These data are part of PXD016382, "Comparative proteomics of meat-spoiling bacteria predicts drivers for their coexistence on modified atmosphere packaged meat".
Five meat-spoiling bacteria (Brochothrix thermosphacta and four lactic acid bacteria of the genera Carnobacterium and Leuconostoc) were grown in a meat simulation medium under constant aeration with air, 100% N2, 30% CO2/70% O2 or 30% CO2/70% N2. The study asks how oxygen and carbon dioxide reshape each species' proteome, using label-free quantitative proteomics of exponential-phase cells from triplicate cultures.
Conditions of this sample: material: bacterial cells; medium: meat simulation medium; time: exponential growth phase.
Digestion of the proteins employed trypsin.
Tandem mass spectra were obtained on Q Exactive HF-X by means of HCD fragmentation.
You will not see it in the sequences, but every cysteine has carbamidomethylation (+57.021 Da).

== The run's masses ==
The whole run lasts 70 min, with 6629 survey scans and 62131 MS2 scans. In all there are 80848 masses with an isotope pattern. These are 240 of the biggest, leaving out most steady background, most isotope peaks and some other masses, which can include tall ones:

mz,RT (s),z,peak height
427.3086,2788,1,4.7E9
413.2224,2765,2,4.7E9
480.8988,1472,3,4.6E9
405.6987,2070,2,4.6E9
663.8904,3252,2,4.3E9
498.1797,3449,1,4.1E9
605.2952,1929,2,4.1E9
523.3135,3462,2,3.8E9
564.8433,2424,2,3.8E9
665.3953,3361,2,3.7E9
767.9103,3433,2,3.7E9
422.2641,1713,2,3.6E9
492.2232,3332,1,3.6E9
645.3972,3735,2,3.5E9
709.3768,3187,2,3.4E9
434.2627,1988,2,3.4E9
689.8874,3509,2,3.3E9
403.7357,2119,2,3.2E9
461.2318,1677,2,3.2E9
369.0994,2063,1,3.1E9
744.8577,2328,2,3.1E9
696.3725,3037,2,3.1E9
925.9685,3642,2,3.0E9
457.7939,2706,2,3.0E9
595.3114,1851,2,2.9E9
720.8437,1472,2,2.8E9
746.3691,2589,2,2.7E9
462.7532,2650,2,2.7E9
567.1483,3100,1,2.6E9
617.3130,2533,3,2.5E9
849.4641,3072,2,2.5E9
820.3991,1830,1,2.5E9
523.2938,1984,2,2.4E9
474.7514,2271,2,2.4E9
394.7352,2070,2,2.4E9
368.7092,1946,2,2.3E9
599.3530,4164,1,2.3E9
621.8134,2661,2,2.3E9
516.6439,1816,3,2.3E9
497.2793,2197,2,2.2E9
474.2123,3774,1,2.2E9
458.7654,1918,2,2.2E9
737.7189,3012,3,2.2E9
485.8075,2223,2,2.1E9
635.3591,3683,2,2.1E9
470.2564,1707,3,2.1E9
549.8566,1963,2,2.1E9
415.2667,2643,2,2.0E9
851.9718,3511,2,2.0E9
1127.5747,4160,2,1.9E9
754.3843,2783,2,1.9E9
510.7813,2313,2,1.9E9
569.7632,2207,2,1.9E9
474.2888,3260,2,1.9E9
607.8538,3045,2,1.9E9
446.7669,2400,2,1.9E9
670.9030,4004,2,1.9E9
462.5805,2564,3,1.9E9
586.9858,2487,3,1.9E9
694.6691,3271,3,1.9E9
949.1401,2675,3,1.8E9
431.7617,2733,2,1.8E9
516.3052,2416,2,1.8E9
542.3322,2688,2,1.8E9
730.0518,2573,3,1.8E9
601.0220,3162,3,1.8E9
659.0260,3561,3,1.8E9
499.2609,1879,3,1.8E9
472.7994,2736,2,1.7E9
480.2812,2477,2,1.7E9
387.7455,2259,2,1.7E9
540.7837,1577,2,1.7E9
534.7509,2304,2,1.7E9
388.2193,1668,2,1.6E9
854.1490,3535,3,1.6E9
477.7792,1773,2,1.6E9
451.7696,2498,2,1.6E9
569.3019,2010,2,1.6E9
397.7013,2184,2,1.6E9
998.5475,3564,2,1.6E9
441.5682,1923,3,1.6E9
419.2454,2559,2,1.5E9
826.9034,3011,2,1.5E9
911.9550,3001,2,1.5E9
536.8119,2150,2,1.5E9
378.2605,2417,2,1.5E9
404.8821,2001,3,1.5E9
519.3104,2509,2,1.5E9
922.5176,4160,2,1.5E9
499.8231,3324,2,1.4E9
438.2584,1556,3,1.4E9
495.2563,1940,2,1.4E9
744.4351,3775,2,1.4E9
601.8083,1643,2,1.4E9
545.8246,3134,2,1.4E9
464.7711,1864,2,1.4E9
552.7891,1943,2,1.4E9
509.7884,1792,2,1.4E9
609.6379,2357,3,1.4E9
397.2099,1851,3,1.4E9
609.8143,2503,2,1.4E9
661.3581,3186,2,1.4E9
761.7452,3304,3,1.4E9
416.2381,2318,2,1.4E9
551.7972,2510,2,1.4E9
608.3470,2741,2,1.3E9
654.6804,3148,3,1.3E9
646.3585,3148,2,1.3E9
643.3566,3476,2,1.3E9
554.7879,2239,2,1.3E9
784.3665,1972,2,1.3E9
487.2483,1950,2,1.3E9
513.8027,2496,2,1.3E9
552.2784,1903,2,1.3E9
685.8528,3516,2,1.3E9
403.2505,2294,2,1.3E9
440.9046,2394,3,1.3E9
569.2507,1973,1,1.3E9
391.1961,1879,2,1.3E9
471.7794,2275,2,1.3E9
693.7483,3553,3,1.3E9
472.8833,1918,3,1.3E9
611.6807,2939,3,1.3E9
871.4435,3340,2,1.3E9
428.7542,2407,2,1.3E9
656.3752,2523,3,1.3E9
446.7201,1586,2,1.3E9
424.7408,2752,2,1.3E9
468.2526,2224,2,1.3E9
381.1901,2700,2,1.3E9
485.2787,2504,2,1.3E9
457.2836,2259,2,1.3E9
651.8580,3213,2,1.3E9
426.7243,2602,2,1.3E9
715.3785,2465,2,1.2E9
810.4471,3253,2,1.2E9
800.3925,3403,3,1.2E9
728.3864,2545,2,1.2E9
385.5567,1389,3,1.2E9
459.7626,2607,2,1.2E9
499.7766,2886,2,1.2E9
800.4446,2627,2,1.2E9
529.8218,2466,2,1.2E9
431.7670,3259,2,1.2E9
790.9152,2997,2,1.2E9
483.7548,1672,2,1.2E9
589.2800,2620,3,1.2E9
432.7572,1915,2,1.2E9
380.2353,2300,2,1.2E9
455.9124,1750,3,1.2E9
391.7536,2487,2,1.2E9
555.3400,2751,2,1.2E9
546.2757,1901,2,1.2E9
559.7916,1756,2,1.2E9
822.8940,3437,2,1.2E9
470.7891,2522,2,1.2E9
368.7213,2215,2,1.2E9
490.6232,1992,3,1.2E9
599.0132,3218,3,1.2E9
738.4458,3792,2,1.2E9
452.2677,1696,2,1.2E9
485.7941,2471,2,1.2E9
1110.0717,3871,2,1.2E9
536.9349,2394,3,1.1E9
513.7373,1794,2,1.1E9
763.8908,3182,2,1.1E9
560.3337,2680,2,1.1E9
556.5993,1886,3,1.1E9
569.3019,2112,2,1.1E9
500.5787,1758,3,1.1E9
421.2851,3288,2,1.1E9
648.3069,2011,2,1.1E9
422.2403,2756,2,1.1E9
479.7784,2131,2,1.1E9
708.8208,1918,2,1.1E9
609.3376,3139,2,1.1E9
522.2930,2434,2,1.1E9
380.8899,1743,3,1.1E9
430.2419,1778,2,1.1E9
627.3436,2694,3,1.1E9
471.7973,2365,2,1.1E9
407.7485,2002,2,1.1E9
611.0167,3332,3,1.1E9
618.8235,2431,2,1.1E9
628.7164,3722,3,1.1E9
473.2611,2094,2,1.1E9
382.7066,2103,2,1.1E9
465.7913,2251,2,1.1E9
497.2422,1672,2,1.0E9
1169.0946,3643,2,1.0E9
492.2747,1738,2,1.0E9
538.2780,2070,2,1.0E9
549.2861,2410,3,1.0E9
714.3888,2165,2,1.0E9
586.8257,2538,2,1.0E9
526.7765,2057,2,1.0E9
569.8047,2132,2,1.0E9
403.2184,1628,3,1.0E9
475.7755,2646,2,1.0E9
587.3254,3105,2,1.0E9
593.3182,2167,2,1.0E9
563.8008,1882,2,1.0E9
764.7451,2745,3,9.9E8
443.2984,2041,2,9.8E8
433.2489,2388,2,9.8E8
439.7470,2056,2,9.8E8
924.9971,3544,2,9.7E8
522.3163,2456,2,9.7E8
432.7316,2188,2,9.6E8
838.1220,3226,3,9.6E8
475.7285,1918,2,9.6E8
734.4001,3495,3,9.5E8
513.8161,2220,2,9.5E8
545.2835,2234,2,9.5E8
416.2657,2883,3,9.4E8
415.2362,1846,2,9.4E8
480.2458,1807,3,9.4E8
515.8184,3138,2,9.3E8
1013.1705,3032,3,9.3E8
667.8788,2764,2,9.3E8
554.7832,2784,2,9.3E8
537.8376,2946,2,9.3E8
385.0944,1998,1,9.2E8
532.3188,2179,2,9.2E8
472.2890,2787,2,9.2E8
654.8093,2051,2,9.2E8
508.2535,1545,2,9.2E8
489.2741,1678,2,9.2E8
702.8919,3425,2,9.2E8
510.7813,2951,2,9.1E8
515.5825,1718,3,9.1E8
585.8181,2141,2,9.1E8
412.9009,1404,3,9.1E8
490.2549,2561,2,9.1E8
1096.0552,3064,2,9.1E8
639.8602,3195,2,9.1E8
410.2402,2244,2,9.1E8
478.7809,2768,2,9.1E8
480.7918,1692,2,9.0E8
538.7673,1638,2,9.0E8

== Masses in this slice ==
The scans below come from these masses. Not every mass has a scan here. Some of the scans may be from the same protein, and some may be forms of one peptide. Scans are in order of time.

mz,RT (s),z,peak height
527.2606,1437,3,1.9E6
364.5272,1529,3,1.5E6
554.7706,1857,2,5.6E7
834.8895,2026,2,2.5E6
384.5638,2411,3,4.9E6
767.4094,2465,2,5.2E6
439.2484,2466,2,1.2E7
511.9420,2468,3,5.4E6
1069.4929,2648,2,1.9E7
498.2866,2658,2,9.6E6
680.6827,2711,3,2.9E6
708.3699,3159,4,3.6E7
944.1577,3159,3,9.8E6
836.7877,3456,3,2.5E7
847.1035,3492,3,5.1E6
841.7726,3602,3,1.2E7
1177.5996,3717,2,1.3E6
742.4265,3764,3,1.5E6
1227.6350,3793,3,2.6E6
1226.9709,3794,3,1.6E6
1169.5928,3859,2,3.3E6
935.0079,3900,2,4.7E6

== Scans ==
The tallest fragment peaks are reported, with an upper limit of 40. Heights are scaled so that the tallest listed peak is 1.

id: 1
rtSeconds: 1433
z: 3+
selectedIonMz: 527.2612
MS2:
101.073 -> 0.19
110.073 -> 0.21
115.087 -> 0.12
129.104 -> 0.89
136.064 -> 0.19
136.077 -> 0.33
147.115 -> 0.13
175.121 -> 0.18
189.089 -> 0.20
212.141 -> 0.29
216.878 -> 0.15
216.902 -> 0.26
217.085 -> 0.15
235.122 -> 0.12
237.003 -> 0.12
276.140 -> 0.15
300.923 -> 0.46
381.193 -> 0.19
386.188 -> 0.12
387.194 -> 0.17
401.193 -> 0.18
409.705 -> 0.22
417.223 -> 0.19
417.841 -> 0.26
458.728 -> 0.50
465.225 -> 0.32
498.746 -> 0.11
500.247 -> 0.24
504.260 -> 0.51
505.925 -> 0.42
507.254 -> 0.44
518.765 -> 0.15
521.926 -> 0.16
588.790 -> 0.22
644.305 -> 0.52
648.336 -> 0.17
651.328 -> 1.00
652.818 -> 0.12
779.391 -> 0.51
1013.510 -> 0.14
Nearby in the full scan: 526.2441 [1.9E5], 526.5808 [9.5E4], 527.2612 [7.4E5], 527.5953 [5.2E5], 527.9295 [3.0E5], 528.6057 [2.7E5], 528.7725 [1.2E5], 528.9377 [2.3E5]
Sequence: M(ox)KQYPHQFSGGQR
Est. probability: 0.99
Protein: ABC transporter ATP-binding protein (RAK27_07305, A0AAW9JT72)
Fragment annotation:
| m/z | ion |
|---|---|
| 101.07 | immonium Q |
| 110.07 | immonium H |
| 136.08 | immonium Y |
| 175.12 | y1+ |
| 212.14 | b2-CH4SO+ |
| 235.12 | PH internal |
| 276.14 | b2+ |
| 381.19 | y7-H2O++ |
| 386.19 | b3-H2O+ |
| 401.19 | b6++ |
| 417.22 | y4+ |
| 458.73 | y8++ |
| 465.23 | b7++ |
| 498.75 | y9-NH3++ |
| 504.26 | y5+ |
| 505.93 | prec-CH4SO+++ |
| 507.25 | y9++ |
| 588.79 | y10++ |
| 644.31 | y11-NH3++ |
| 651.33 | y6+ |
| 652.82 | y11++ |
| 779.39 | y7+ |
| 1013.51 | y9+ |

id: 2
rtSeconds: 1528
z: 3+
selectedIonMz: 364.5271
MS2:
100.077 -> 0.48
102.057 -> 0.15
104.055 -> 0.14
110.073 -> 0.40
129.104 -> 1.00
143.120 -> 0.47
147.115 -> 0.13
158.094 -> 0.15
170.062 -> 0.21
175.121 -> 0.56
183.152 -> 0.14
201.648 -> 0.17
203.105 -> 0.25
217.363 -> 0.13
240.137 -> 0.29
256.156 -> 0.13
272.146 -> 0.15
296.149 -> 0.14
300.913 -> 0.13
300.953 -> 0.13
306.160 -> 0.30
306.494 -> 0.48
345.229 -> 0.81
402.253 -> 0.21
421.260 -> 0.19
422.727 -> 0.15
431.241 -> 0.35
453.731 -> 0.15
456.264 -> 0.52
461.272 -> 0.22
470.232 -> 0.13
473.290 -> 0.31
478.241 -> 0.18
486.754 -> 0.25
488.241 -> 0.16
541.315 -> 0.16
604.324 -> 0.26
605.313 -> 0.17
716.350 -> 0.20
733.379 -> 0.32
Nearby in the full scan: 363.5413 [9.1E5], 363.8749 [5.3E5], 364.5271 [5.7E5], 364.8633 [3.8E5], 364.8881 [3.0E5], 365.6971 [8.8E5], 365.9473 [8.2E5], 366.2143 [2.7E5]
Sequence: TEKEMQGIR
Est. probability: 0.99
Protein: ABC transporter ATP-binding protein (RAK27_07305, A0AAW9JT72)
Fragment annotation:
| m/z | ion |
|---|---|
| 102.06 | immonium E |
| 104.06 | immonium M |
| 158.09 | y1-NH3+ |
| 175.12 | y1+ |
| 203.11 | a2+ |
| 345.23 | y3+ |
| 422.73 | y7-NH3++ |
| 431.24 | y7++ |
| 456.26 | y4-NH3+ |
| 470.23 | b4-H2O+ |
| 473.29 | y4+ |
| 486.75 | y8-H2O++ |
| 488.24 | b4+ |
| 716.35 | y6-NH3+ |
| 733.38 | y6+ |

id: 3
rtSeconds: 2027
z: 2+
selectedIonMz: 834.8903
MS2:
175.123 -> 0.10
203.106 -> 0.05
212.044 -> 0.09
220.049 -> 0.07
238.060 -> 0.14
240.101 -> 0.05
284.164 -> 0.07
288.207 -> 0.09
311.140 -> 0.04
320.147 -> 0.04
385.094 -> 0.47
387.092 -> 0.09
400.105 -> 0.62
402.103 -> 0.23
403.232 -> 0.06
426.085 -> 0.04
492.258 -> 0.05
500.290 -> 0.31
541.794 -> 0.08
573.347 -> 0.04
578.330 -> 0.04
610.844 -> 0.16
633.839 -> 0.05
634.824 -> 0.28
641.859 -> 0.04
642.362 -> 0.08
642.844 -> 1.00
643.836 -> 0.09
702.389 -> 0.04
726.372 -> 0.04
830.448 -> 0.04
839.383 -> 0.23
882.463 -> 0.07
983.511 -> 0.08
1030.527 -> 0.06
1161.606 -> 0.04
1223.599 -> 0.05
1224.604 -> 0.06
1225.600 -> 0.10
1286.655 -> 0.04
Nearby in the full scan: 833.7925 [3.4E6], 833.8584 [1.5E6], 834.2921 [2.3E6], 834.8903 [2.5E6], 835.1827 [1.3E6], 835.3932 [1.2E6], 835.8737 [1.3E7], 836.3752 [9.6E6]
Sequence: not identified

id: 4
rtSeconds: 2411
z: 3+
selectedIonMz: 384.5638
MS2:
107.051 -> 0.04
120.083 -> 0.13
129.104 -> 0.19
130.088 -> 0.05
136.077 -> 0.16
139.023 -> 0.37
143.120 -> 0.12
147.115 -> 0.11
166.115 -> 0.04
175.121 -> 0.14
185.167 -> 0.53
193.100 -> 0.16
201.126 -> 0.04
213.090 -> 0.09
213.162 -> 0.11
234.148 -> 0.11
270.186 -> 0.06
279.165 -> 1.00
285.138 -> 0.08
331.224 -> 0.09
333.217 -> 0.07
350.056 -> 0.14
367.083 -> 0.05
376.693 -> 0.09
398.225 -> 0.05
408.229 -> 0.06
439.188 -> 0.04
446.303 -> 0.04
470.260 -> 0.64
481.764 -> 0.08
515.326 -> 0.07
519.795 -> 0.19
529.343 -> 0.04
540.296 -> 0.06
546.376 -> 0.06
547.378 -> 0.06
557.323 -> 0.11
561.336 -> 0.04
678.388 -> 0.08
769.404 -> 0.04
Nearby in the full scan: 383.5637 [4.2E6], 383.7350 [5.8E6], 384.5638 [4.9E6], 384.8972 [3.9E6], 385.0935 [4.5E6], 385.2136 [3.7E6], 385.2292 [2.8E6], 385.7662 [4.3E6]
Sequence: LVGLPDPERR
Est. probability: 0.90
Protein: ABC transporter ATP-binding protein (RAK27_07305, A0AAW9JT72)
Fragment annotation:
| m/z | ion |
|---|---|
| 166.12 | y2++ |
| 175.12 | y1+ |
| 185.17 | a2+ |
| 213.09 | PD internal |
| 213.16 | b2+ |
| 270.19 | b3+ |
| 279.17 | y4++ |
| 331.22 | y2+ |
| 376.69 | y6-NH3++ |
| 439.19 | PDPE internal |
| 470.26 | y8++ |
| 519.80 | y9++ |
| 540.30 | y4-NH3+ |
| 557.32 | y4+ |
| 769.40 | y6+ |

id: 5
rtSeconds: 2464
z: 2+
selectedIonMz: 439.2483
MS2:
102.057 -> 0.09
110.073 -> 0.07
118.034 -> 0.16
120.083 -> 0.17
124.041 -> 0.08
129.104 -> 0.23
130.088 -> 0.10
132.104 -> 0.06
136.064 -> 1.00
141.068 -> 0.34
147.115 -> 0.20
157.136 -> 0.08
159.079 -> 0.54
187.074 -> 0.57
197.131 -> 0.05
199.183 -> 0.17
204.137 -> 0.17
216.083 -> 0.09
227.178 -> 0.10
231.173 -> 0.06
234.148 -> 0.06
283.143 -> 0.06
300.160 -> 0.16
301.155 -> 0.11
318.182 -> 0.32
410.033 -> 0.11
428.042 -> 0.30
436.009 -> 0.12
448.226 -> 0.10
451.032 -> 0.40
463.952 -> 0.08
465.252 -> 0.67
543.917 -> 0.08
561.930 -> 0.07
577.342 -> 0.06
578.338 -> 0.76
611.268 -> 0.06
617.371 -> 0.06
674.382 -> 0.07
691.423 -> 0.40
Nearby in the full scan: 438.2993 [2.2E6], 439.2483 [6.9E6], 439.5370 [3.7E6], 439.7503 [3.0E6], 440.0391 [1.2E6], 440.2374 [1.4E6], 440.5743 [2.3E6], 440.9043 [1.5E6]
Sequence: GEILFNGK
Est. probability: 0.99
Protein: ABC transporter ATP-binding protein (RAK27_07305, A0AAW9JT72)
Fragment annotation:
| m/z | ion |
|---|---|
| 102.06 | immonium E |
| 120.08 | immonium F |
| 129.10 | y1-H2O+ |
| 130.09 | y1-NH3+ |
| 147.12 | y1+ |
| 159.08 | a2+ |
| 187.07 | b2+ |
| 199.18 | IL-CO internal |
| 204.14 | y2+ |
| 227.18 | IL internal |
| 300.16 | b3+ |
| 301.16 | y3-NH3+ |
| 318.18 | y3+ |
| 448.23 | y4-NH3+ |
| 465.25 | y4+ |
| 578.34 | y5+ |
| 691.42 | y6+ |

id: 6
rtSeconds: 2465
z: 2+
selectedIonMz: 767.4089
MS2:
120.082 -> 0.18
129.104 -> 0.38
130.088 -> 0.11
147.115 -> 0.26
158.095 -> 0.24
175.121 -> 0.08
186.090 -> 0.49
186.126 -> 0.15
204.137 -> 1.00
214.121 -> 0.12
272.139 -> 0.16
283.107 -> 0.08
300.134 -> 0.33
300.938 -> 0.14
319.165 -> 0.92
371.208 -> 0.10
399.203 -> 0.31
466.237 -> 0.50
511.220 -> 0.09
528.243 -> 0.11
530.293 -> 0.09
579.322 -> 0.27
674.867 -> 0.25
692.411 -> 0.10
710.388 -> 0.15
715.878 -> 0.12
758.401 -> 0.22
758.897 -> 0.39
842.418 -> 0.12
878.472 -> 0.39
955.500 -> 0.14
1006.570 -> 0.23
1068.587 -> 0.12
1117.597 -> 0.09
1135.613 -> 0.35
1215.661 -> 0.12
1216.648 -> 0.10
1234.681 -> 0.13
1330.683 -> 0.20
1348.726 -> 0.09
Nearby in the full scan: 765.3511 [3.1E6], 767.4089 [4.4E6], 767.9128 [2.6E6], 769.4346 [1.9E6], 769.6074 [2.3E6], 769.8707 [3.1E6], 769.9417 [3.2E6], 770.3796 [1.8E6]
Against scan 5, the neutral mass is about 656.32 Da heavier. Shared peaks include scan 5's y1+ and y2+. Shifted by that mass: that scan's y5+ to 1234.68 (y11+ here).
Sequence: NANVEKGEILFN(deam)GK
Est. probability: 0.99
Protein: ABC transporter ATP-binding protein (RAK27_07305, A0AAW9JT72)
Fragment annotation:
| m/z | ion |
|---|---|
| 120.08 | immonium F |
| 129.10 | y1-H2O+ |
| 130.09 | y1-NH3+ |
| 147.12 | y1+ |
| 158.10 | a2+ |
| 186.09 | b2+ |
| 186.13 | y2-H2O+ |
| 204.14 | y2+ |
| 214.12 | NV internal |
| 272.14 | a3+ |
| 283.11 | b3-NH3+ |
| 300.13 | b3+ |
| 319.17 | y3+ |
| 371.21 | a4+ |
| 399.20 | b4+ |
| 466.24 | y4+ |
| 511.22 | b5-NH3+ |
| 528.24 | b5+ |
| 579.32 | y5+ |
| 674.87 | y12++ |
| 692.41 | y6+ |
| 710.39 | y13++ |
| 758.40 | prec-H2O++ |
| 758.90 | prec-NH3++ |
| 842.42 | b8+ |
| 878.47 | y8+ |
| 955.50 | b9+ |
| 1006.57 | y9+ |
| 1068.59 | b10+ |
| 1117.60 | y10-H2O+ |
| 1135.61 | y10+ |
| 1215.66 | b11+ |
| 1234.68 | y11+ |
| 1330.68 | b12+ |
| 1348.73 | y12+ |

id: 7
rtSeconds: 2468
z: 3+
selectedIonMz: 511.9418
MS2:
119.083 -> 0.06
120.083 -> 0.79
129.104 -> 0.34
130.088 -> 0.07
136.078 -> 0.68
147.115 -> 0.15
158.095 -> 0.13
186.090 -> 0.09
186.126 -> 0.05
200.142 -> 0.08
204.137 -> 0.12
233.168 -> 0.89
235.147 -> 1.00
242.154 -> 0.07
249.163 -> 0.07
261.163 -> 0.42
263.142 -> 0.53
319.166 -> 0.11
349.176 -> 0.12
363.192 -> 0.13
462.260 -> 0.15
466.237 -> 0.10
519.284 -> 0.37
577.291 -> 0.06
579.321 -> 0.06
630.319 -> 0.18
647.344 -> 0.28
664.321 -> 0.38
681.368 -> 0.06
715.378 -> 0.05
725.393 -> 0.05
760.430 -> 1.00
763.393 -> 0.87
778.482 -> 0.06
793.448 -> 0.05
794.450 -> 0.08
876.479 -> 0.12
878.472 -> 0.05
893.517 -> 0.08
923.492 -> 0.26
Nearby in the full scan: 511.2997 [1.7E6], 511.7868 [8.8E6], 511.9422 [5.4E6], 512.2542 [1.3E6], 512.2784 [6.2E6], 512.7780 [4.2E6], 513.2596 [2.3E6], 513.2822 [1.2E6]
The same neutral mass as scan 6, in a different charge state and at about the same time. Shared peaks include scan 6's b2+, y1+, y2+, y3+, y4+, y5+ and y8+.
Sequence: NANVEKGEILFN(deam)GK
Est. probability: 0.95
Protein: ABC transporter ATP-binding protein (RAK27_07305, A0AAW9JT72)
Fragment annotation:
| m/z | ion |
|---|---|
| 120.08 | immonium F |
| 129.10 | y1-H2O+ |
| 130.09 | y1-NH3+ |
| 147.12 | y1+ |
| 158.10 | a2+ |
| 186.09 | b2+ |
| 186.13 | y2-H2O+ |
| 204.14 | y2+ |
| 319.17 | y3+ |
| 466.24 | y4+ |
| 579.32 | y5+ |
| 878.47 | y8+ |

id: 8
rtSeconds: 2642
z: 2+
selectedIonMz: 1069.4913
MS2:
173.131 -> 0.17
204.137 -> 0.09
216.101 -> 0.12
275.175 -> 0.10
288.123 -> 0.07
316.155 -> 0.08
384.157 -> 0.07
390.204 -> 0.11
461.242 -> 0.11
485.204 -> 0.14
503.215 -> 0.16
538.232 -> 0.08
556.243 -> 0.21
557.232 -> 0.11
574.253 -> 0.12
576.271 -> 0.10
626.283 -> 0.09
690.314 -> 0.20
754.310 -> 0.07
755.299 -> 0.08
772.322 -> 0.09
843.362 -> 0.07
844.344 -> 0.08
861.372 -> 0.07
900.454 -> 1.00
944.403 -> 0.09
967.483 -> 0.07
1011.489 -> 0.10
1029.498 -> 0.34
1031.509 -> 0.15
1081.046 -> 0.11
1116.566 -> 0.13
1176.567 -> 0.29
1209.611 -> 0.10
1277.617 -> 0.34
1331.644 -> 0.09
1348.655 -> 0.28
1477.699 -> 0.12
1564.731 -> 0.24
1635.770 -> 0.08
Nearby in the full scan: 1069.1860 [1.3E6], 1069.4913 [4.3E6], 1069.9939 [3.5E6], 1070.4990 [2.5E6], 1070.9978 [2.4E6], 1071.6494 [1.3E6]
Sequence: DATNTASEATFEPINDADAGK
Est. probability: 0.99
Protein: ABC transporter ATP-binding protein (RAK27_07305, A0AAW9JT72)
Fragment annotation:
| m/z | ion |
|---|---|
| 204.14 | y2+ |
| 216.10 | TN internal |
| 275.18 | y3+ |
| 288.12 | b3+ |
| 384.16 | b4-H2O+ |
| 390.20 | y4+ |
| 461.24 | y5+ |
| 485.20 | b5-H2O+ |
| 503.22 | b5+ |
| 556.24 | b6-H2O+ |
| 557.23 | b6-NH3+ |
| 574.25 | b6+ |
| 576.27 | y6+ |
| 626.28 | PINDAD internal |
| 690.31 | y7+ |
| 772.32 | b8-H2O+ |
| 843.36 | b9-H2O+ |
| 844.34 | b9-NH3+ |
| 861.37 | b9+ |
| 900.45 | y9+ |
| 944.40 | b10-H2O+ |
| 1011.49 | y10-H2O+ |
| 1029.50 | y10+ |
| 1176.57 | y11+ |
| 1277.62 | y12+ |
| 1348.66 | y13+ |
| 1477.70 | y14+ |
| 1564.73 | y15+ |
| 1635.77 | y16+ |

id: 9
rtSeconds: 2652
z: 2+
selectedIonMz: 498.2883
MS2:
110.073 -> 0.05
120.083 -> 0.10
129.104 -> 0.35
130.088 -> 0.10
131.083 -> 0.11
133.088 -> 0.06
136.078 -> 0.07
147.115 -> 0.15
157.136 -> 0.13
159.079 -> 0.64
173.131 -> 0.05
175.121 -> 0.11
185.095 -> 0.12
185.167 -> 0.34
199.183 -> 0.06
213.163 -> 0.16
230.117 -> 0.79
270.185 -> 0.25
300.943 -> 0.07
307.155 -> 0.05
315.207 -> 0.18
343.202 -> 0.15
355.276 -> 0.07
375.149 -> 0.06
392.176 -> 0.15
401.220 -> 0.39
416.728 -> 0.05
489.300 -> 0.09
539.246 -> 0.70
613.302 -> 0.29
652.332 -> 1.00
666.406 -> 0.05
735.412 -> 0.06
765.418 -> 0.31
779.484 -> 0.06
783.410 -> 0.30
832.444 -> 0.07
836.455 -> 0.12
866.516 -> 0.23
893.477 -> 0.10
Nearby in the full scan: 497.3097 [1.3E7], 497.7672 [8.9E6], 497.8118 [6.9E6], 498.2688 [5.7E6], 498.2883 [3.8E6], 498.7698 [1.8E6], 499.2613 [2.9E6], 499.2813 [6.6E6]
Relative to scan 4, this peptide measures about 156.11 Da lighter. Shared peaks include that scan's b2+, b3+ and y1+. Shifted by that mass: scan 4's y4+ to 401.22 (y3+ here), y6+ to 613.30 (y5+ here).
Sequence: LVGLPDPER
Est. probability: 0.99
Protein: ABC transporter ATP-binding protein (RAK27_07305, A0AAW9JT72)
Fragment annotation:
| m/z | ion |
|---|---|
| 175.12 | y1+ |
| 185.17 | a2+ |
| 213.16 | b2+ |
| 270.19 | b3+ |
| 307.16 | y5++ |
| 401.22 | y3+ |
| 613.30 | y5+ |
| 783.41 | y7+ |

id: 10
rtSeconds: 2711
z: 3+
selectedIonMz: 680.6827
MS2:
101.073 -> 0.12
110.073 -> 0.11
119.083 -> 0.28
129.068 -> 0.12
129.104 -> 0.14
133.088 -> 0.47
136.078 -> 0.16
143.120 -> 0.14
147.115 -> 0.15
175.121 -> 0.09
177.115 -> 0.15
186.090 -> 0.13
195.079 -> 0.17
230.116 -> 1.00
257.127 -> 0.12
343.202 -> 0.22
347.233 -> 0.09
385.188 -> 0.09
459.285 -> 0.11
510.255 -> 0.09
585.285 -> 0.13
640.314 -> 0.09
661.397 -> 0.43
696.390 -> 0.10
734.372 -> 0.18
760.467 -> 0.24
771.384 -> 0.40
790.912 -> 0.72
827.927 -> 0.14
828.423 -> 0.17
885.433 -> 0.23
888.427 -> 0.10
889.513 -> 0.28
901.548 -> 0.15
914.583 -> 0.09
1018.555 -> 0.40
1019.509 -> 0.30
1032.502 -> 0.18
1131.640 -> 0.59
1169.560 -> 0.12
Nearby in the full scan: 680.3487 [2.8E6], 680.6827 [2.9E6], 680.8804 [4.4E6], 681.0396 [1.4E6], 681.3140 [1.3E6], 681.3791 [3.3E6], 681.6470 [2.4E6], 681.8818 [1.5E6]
Sequence: unknown

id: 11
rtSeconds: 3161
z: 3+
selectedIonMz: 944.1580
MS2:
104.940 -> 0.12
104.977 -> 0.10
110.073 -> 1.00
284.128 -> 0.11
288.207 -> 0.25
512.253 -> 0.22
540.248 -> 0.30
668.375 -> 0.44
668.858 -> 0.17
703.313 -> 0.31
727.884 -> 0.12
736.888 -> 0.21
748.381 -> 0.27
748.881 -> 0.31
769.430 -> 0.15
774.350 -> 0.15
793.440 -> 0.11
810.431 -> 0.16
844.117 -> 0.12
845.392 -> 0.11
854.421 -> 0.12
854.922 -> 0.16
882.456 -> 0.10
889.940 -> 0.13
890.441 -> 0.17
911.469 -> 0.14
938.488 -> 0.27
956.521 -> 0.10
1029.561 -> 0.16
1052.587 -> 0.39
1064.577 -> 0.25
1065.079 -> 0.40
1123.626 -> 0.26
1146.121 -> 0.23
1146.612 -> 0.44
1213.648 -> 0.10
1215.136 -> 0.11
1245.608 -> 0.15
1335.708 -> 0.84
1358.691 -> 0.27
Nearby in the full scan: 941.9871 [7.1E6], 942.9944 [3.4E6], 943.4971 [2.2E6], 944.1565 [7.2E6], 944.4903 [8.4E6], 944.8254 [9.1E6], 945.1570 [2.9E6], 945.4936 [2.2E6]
Sequence: VSDTHYAATWLLHPDAPSVTPPGEIR
Est. probability: 0.90
Protein: ABC transporter ATP-binding protein (RAK27_07305, A0AAW9JT72)
Fragment annotation:
| m/z | ion |
|---|---|
| 110.07 | immonium H |
| 284.13 | b3-H2O+ |
| 288.21 | y2+ |
| 512.25 | a5+ |
| 540.25 | b5+ |
| 668.38 | y6+ |
| 703.31 | b6+ |
| 727.88 | y14-H2O++ |
| 736.89 | y14++ |
| 748.38 | b13++ |
| 748.88 | b13++ isotope |
| 769.43 | y7+ |
| 774.35 | b7+ |
| 845.39 | b8+ |
| 854.42 | b15++ |
| 854.92 | b15++ isotope |
| 889.94 | b16++ |
| 890.44 | b16++ isotope |
| 938.49 | prec-NH3+++ |
| 1052.59 | y10+ |
| 1064.58 | y20++ |
| 1065.08 | y20++ isotope |
| 1123.63 | y11+ |
| 1245.61 | b11+ |
| 1335.71 | y13+ |
| 1358.69 | b12+ |

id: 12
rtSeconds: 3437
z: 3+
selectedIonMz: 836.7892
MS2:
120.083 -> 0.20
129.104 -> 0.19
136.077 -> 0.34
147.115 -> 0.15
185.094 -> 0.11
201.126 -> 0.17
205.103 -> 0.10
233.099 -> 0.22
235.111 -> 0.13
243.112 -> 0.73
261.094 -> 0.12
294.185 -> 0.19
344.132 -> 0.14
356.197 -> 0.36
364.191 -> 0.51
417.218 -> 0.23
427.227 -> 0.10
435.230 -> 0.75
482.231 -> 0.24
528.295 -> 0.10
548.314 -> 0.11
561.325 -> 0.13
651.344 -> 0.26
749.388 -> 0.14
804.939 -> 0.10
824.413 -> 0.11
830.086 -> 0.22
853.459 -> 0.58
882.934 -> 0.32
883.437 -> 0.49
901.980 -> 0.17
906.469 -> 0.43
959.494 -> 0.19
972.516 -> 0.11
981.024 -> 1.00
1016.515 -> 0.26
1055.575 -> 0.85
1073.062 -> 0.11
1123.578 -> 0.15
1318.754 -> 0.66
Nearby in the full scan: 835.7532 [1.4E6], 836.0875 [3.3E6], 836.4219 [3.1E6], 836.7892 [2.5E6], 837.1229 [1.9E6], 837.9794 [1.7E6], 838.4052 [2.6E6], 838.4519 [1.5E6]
Sequence: SLYAIPGTPPDLLDPPKGDAFAPR
Est. probability: 0.90
Protein: ABC transporter ATP-binding protein (RAK27_07305, A0AAW9JT72)
Fragment annotation:
| m/z | ion |
|---|---|
| 120.08 | immonium F |
| 136.08 | immonium Y |
| 201.13 | b2+ |
| 235.11 | YA internal |
| 364.19 | b3+ |
| 417.22 | b4-H2O+ |
| 435.23 | b4+ |
| 528.30 | y10++ |
| 548.31 | b5+ |
| 561.33 | y5+ |
| 651.34 | PPDLLD internal |
| 804.94 | y15++ |
| 853.46 | y16++ |
| 972.52 | y19-NH3++ |
| 981.02 | y19++ |
| 1055.58 | y10+ |

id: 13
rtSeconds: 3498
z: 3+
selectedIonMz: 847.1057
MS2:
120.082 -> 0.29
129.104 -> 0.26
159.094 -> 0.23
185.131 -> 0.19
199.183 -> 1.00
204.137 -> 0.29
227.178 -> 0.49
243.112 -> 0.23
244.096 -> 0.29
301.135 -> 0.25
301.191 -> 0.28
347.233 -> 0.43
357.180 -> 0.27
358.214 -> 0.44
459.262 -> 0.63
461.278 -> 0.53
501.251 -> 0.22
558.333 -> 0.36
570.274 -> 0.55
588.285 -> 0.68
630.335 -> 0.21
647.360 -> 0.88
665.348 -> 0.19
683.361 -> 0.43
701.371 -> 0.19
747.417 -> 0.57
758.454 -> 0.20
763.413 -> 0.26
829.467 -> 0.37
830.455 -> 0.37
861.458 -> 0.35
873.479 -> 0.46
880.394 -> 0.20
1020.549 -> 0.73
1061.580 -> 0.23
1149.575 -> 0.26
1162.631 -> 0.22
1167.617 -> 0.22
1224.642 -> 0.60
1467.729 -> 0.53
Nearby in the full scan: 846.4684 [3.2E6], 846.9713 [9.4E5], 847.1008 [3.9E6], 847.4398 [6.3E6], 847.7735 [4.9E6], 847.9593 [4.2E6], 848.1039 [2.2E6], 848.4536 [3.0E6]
Sequence: GKEIAM(ox)IFQDPMTSLNPTMTIGK
Est. probability: 0.75
Also possible: GKEIAMIFQDPM(ox)TSLNPTMTIGK [0.15]
Localization is not certain.
Protein: ABC transporter ATP-binding protein (RAK27_07305, A0AAW9JT72)
Fragment annotation for the first candidate:
| m/z | ion |
|---|---|
| 120.08 | immonium F |
| 129.10 | y1-H2O+ |
| 204.14 | y2+ |
| 747.42 | y7+ |
| 861.46 | y8+ |
| 1061.58 | y10+ |
| 1149.58 | b10+ |
| 1162.63 | y11+ |
Likely co-fragmented peptide: LLGGEGFFDTVVTGPGK (2+), giving b2+ 227.18, y3+ 301.19, y4+ 358.21, y5+ 459.26, y6+ 558.33, y8+ 758.45, y9+ 873.48, y10+ 1020.55, y11+ 1167.62, y12+ 1224.64, y15+ 1467.73

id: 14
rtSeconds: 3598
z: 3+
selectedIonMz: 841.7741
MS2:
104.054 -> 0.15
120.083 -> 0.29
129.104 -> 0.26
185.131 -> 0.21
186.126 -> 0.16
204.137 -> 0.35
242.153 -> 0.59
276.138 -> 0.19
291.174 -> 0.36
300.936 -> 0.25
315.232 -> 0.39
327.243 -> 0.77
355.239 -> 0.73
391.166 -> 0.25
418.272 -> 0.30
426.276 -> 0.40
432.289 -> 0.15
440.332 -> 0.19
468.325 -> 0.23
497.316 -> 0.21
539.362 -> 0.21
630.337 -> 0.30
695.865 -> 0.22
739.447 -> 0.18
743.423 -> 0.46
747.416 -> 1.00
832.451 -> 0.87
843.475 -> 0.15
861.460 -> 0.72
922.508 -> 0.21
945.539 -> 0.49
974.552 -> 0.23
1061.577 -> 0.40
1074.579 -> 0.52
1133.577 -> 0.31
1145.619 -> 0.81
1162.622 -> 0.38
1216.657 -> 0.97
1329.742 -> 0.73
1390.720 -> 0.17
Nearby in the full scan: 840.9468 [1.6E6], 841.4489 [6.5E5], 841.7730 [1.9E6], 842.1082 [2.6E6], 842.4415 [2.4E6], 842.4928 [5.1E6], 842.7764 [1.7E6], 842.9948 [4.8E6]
Sequence: GKEIAMIFQDPMTSLNPTMTIGK
Est. probability: 0.99
Protein: ABC transporter ATP-binding protein (RAK27_07305, A0AAW9JT72)
Fragment annotation:
| m/z | ion |
|---|---|
| 104.05 | immonium M |
| 120.08 | immonium F |
| 129.10 | y1-H2O+ |
| 186.13 | b2+ |
| 204.14 | y2+ |
| 391.17 | FQD internal |
| 418.27 | y4+ |
| 630.34 | b6+ |
| 695.87 | y13++ |
| 743.42 | b7+ |
| 747.42 | y7+ |
| 861.46 | y8+ |
| 974.55 | y9+ |
| 1061.58 | y10+ |
| 1133.58 | b10+ |
| 1162.62 | y11+ |
| 1390.72 | y13+ |
Likely co-fragmented peptide: LAGILAAELGEDVTLAK (2+), giving b2+ 185.13, b3+ 242.15, b4+ 355.24, y4+ 432.29, b5+ 468.33, b6+ 539.36, b8+ 739.45, y8+ 832.45, y9+ 945.54, y10+ 1074.58, y11+ 1145.62, y12+ 1216.66, y13+ 1329.74

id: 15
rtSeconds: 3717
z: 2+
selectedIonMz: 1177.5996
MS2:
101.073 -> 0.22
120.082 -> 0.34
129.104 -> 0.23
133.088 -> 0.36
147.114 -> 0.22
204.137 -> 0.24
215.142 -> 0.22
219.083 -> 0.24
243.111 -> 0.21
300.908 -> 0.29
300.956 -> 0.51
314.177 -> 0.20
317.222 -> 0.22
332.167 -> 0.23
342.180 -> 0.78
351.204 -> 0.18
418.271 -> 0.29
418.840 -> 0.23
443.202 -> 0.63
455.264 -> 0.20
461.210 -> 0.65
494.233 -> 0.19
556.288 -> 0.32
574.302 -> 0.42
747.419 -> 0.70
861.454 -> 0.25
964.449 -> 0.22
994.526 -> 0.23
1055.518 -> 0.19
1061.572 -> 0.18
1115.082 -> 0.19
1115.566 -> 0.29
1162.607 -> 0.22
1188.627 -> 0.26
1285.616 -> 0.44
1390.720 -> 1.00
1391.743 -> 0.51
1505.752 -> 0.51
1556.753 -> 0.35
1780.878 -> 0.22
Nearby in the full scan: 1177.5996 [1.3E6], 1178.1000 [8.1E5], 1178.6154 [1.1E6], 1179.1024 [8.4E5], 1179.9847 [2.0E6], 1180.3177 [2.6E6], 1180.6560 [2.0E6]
Relative to scan 14, the neutral mass is about 169.12 Da lighter. The peaks in common include that scan's y2+, y4+, y7+, y8+, y10+, y11+ and y13+. Moved by the same mass: that scan's b6+ to 461.21 (b4+ here), b7+ to 574.30 (b5+ here), b10+ to 964.45 (b8+ here).
Sequence: EIAM(ox)IFQDPMTSLNPTMTIGK
Est. probability: 0.90
Protein: ABC transporter ATP-binding protein (RAK27_07305, A0AAW9JT72)
Fragment annotation:
| m/z | ion |
|---|---|
| 101.07 | immonium Q |
| 120.08 | immonium F |
| 129.10 | y1-H2O+ |
| 147.11 | y1+ |
| 204.14 | y2+ |
| 215.14 | a2+ |
| 219.08 | AM(ox) internal |
| 314.18 | b3+ |
| 317.22 | y3+ |
| 332.17 | IAM(ox) internal |
| 418.27 | y4+ |
| 443.20 | b4-H2O+ |
| 461.21 | b4+ |
| 556.29 | b5-H2O+ |
| 574.30 | b5+ |
| 747.42 | y7+ |
| 861.45 | y8+ |
| 964.45 | b8+ |
| 1061.57 | y10+ |
| 1162.61 | y11+ |
| 1390.72 | y13+ |
| 1505.75 | y14+ |
| 1780.88 | y16+ |

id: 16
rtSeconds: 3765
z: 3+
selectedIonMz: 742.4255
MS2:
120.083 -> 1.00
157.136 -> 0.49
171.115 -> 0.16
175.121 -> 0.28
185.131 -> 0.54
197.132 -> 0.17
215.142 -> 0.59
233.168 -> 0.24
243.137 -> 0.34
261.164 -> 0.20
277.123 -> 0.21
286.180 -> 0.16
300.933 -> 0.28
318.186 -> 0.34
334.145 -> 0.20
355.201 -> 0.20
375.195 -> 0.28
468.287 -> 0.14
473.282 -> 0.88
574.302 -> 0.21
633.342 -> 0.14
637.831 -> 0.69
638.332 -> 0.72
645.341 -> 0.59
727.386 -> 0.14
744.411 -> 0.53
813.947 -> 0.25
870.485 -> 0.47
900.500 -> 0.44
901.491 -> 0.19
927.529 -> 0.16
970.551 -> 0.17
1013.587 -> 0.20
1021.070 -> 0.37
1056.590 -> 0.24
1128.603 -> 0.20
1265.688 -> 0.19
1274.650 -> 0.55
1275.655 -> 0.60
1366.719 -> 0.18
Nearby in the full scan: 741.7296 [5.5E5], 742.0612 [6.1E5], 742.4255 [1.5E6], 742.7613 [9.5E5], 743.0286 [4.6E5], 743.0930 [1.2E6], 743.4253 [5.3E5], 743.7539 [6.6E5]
Sequence: IATSIIFITHDLGVVANVADR
Est. probability: 0.99
Protein: ABC transporter ATP-binding protein (RAK27_07305, A0AAW9JT72)
Fragment annotation:
| m/z | ion |
|---|---|
| 120.08 | immonium F |
| 157.14 | a2+ |
| 171.12 | LG internal |
| 175.12 | y1+ |
| 185.13 | b2+ |
| 197.13 | IT-H2O internal |
| 215.14 | IT internal |
| 233.17 | IF-CO internal |
| 261.16 | IF internal |
| 286.18 | b3+ |
| 355.20 | b4-H2O+ |
| 468.29 | b5-H2O+ |
| 574.30 | y5+ |
| 633.34 | y12++ |
| 645.34 | y6+ |
| 727.39 | y7-NH3+ |
| 744.41 | y7+ |
| 813.95 | y15++ |
| 870.49 | y16++ |
| 900.50 | y9+ |
| 970.55 | y18++ |
| 1013.59 | y10+ |
| 1021.07 | y19++ |
| 1056.59 | y20++ |
| 1366.72 | y13+ |

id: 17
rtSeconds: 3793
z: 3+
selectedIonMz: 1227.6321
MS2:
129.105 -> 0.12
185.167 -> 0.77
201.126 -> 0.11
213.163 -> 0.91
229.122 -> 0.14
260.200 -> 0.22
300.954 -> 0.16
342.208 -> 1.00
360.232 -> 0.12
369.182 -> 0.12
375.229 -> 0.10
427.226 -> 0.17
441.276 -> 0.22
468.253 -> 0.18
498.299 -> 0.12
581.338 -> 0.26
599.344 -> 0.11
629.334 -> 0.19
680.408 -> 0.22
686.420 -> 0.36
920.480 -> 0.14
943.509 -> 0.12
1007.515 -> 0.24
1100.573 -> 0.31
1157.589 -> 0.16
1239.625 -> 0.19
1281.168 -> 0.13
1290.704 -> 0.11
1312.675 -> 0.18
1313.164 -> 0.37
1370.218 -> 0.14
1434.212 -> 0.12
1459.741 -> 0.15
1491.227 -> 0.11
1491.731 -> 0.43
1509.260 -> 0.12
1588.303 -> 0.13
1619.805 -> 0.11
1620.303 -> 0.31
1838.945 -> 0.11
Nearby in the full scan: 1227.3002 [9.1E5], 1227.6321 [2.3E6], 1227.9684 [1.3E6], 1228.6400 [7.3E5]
Sequence: IVEVGTVDEIFYN(deam)PQHPYTWGLISSM(ox)PTLDIK via the M+1 peak
Est. probability: 0.90
Protein: ABC transporter ATP-binding protein (RAK27_07305, A0AAW9JT72)
Fragment annotation:
| m/z | ion |
|---|---|
| 129.11 | y1-H2O+ |
| 185.17 | a2+ |
| 201.13 | TV internal |
| 213.16 | b2+ |
| 229.12 | VE internal |
| 260.20 | y2+ |
| 342.21 | b3+ |
| 375.23 | y3+ |
| 427.23 | PTLD internal |
| 441.28 | b4+ |
| 498.30 | b5+ |
| 581.34 | b6-H2O+ |
| 599.34 | b6+ |
| 680.41 | b7-H2O+ |
| 686.42 | y6+ |
| 920.48 | y8+ |
| 1007.52 | y9+ |
| 1100.57 | y19++ |
| 1239.63 | y21++ |
| 1290.70 | y12+ |
| 1313.16 | y22++ |
| 1434.21 | y24++ |
| 1459.74 | y13-NH3+ |
| 1491.73 | y25++ |
| 1588.30 | b28-NH3++ |
| 1620.30 | y28++ |

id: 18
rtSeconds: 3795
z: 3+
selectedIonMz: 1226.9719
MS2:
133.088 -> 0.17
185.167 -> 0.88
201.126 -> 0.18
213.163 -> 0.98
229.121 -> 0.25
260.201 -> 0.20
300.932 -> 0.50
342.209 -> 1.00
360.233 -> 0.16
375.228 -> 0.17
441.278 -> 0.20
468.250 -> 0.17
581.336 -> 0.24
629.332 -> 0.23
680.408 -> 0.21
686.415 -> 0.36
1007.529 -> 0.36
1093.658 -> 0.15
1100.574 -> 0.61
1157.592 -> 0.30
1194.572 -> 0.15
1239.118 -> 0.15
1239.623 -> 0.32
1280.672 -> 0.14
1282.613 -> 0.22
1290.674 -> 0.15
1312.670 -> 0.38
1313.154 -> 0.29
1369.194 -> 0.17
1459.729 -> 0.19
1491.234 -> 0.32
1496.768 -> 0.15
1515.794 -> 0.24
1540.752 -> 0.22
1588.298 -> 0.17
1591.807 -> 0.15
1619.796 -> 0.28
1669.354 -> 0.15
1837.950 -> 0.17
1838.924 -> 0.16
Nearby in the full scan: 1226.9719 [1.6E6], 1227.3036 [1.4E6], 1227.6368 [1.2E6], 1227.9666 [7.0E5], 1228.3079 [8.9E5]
Sequence: IVEVGTVDEIFYNPQHPYTWGLISSM(ox)PTLDIK
Est. probability: 0.90
Protein: ABC transporter ATP-binding protein (RAK27_07305, A0AAW9JT72)
Fragment annotation:
| m/z | ion |
|---|---|
| 185.17 | a2+ |
| 201.13 | TV internal |
| 213.16 | b2+ |
| 229.12 | VE internal |
| 260.20 | y2+ |
| 342.21 | b3+ |
| 375.23 | y3+ |
| 441.28 | b4+ |
| 581.34 | b6-H2O+ |
| 680.41 | b7-H2O+ |
| 686.42 | y6+ |
| 1007.53 | y9+ |
| 1100.57 | y19++ |
| 1157.59 | y20++ |
| 1239.12 | y21++ |
| 1239.62 | y21++ isotope |
| 1290.67 | y12+ |
| 1312.67 | y22++ |
| 1369.19 | y23++ |
| 1459.73 | y13-NH3+ |
| 1491.23 | y25++ |
| 1540.75 | y26++ |
| 1619.80 | y28++ |
| 1669.35 | y29++ |
| 1837.95 | y16+ |

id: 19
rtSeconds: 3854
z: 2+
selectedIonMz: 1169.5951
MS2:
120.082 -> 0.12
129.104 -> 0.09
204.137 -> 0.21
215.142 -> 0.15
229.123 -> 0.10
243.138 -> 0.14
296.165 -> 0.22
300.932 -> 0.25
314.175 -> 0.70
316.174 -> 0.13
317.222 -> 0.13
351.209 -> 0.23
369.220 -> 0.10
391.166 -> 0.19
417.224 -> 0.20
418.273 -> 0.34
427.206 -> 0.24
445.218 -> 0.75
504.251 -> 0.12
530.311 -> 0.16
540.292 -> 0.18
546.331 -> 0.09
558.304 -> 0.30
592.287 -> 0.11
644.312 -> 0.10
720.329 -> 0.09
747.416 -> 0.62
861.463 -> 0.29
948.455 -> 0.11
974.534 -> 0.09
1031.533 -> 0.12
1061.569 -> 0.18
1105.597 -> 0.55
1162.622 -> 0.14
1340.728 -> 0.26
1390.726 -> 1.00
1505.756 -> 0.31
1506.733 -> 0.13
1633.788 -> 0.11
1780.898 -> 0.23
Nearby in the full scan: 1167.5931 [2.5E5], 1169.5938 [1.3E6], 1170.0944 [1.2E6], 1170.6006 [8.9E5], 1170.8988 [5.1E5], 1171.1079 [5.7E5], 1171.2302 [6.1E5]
Compared with scan 15, the neutral mass is about 16.01 Da lighter. Shared peaks include scan 15's y4+, y7+, y8+, y10+, y11+, y13+, y14+ and y16+. Shifted by that mass: that scan's b5+ to 558.30, b8+ to 948.46.
Sequence: EIAMIFQDPMTSLNPTMTIGK
Est. probability: 0.99
Protein: ABC transporter ATP-binding protein (RAK27_07305, A0AAW9JT72)
Fragment annotation:
| m/z | ion |
|---|---|
| 120.08 | immonium F |
| 129.10 | y1-H2O+ |
| 204.14 | y2+ |
| 215.14 | a2+ |
| 243.14 | b2+ |
| 296.17 | b3-H2O+ |
| 314.18 | b3+ |
| 316.17 | IAM internal |
| 317.22 | y3+ |
| 391.17 | FQD internal |
| 417.22 | a4+ |
| 418.27 | y4+ |
| 427.21 | b4-H2O+ |
| 445.22 | b4+ |
| 504.25 | IFQD internal |
| 530.31 | a5+ |
| 540.29 | b5-H2O+ |
| 558.30 | b5+ |
| 644.31 | PMTSLN internal |
| 747.42 | y7+ |
| 861.46 | y8+ |
| 948.46 | b8+ |
| 1061.57 | y10+ |
| 1162.62 | y11+ |
| 1390.73 | y13+ |
| 1505.76 | y14+ |
| 1780.90 | y16+ |

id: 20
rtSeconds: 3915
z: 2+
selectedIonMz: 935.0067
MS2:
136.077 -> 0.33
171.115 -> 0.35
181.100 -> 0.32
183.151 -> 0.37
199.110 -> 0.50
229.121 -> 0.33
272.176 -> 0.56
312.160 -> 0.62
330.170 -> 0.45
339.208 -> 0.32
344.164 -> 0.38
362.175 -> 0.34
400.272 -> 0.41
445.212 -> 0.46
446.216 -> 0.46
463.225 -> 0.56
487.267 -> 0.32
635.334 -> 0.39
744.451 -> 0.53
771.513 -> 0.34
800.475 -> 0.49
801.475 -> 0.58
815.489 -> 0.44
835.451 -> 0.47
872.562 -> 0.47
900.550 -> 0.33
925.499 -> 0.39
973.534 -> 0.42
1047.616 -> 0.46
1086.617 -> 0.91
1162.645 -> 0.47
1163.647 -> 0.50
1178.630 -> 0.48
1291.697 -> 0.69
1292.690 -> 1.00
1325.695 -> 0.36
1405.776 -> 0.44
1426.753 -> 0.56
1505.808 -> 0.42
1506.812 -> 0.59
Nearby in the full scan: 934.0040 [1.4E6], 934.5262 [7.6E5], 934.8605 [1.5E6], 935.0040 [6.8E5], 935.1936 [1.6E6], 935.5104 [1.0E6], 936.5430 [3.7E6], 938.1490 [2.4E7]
Sequence: DLTITFDTFAGTVQAIR
Est. probability: 0.90
Protein: ABC transporter ATP-binding protein (RAK27_07305, A0AAW9JT72)
Fragment annotation:
| m/z | ion |
|---|---|
| 229.12 | b2+ |
| 312.16 | b3-H2O+ |
| 330.17 | b3+ |
| 744.45 | y7+ |
| 815.49 | y8+ |
| 1178.63 | y11+ |
| 1325.70 | y12+ |
| 1426.75 | y13+ |

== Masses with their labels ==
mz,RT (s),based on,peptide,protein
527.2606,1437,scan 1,M(ox)KQYPHQFSGGQR,ABC transporter ATP-binding protein (A0AAW9JT72)
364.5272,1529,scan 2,TEKEMQGIR,ABC transporter ATP-binding protein (A0AAW9JT72)
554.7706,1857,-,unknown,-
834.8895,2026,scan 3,unknown,-
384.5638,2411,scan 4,LVGLPDPERR,ABC transporter ATP-binding protein (A0AAW9JT72)
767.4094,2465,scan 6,NANVEKGEILFN(deam)GK,ABC transporter ATP-binding protein (A0AAW9JT72)
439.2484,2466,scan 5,GEILFNGK,ABC transporter ATP-binding protein (A0AAW9JT72)
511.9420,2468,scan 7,NANVEKGEILFN(deam)GK,ABC transporter ATP-binding protein (A0AAW9JT72)
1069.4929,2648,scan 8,DATNTASEATFEPINDADAGK,ABC transporter ATP-binding protein (A0AAW9JT72)
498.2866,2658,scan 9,LVGLPDPER,ABC transporter ATP-binding protein (A0AAW9JT72)
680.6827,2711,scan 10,unknown,-
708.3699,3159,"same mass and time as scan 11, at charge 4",VSDTHYAATWLLHPDAPSVTPPGEIR,ABC transporter ATP-binding protein (A0AAW9JT72)
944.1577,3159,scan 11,VSDTHYAATWLLHPDAPSVTPPGEIR,ABC transporter ATP-binding protein (A0AAW9JT72)
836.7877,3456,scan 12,SLYAIPGTPPDLLDPPKGDAFAPR,ABC transporter ATP-binding protein (A0AAW9JT72)
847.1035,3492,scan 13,GKEIAM(ox)IFQDPMTSLNPTMTIGK (site uncertain),ABC transporter ATP-binding protein (A0AAW9JT72)
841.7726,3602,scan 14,GKEIAMIFQDPMTSLNPTMTIGK,ABC transporter ATP-binding protein (A0AAW9JT72)
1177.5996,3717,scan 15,EIAM(ox)IFQDPMTSLNPTMTIGK,ABC transporter ATP-binding protein (A0AAW9JT72)
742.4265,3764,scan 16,IATSIIFITHDLGVVANVADR,ABC transporter ATP-binding protein (A0AAW9JT72)
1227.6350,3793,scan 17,IVEVGTVDEIFYN(deam)PQHPYTWGLISSM(ox)PTLDIK via the M+1 peak,ABC transporter ATP-binding protein (A0AAW9JT72)
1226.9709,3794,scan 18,IVEVGTVDEIFYNPQHPYTWGLISSM(ox)PTLDIK,ABC transporter ATP-binding protein (A0AAW9JT72)
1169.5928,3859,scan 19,EIAMIFQDPMTSLNPTMTIGK,ABC transporter ATP-binding protein (A0AAW9JT72)
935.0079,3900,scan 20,DLTITFDTFAGTVQAIR,ABC transporter ATP-binding protein (A0AAW9JT72)

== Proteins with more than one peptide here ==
- Scans 1, 2, 4, 5, 6, 7, 8, 9, 11, 12, 13, 14, 15, 16, 17, 18, 19 and 20: 14 peptides of ABC transporter ATP-binding protein (RAK27_07305, A0AAW9JT72). These scans cover residues 9-25, 61-74, 80-111, 138-160, 204-224, 233-264, 267-290, 308-333 and 342-362 of its 369 residues.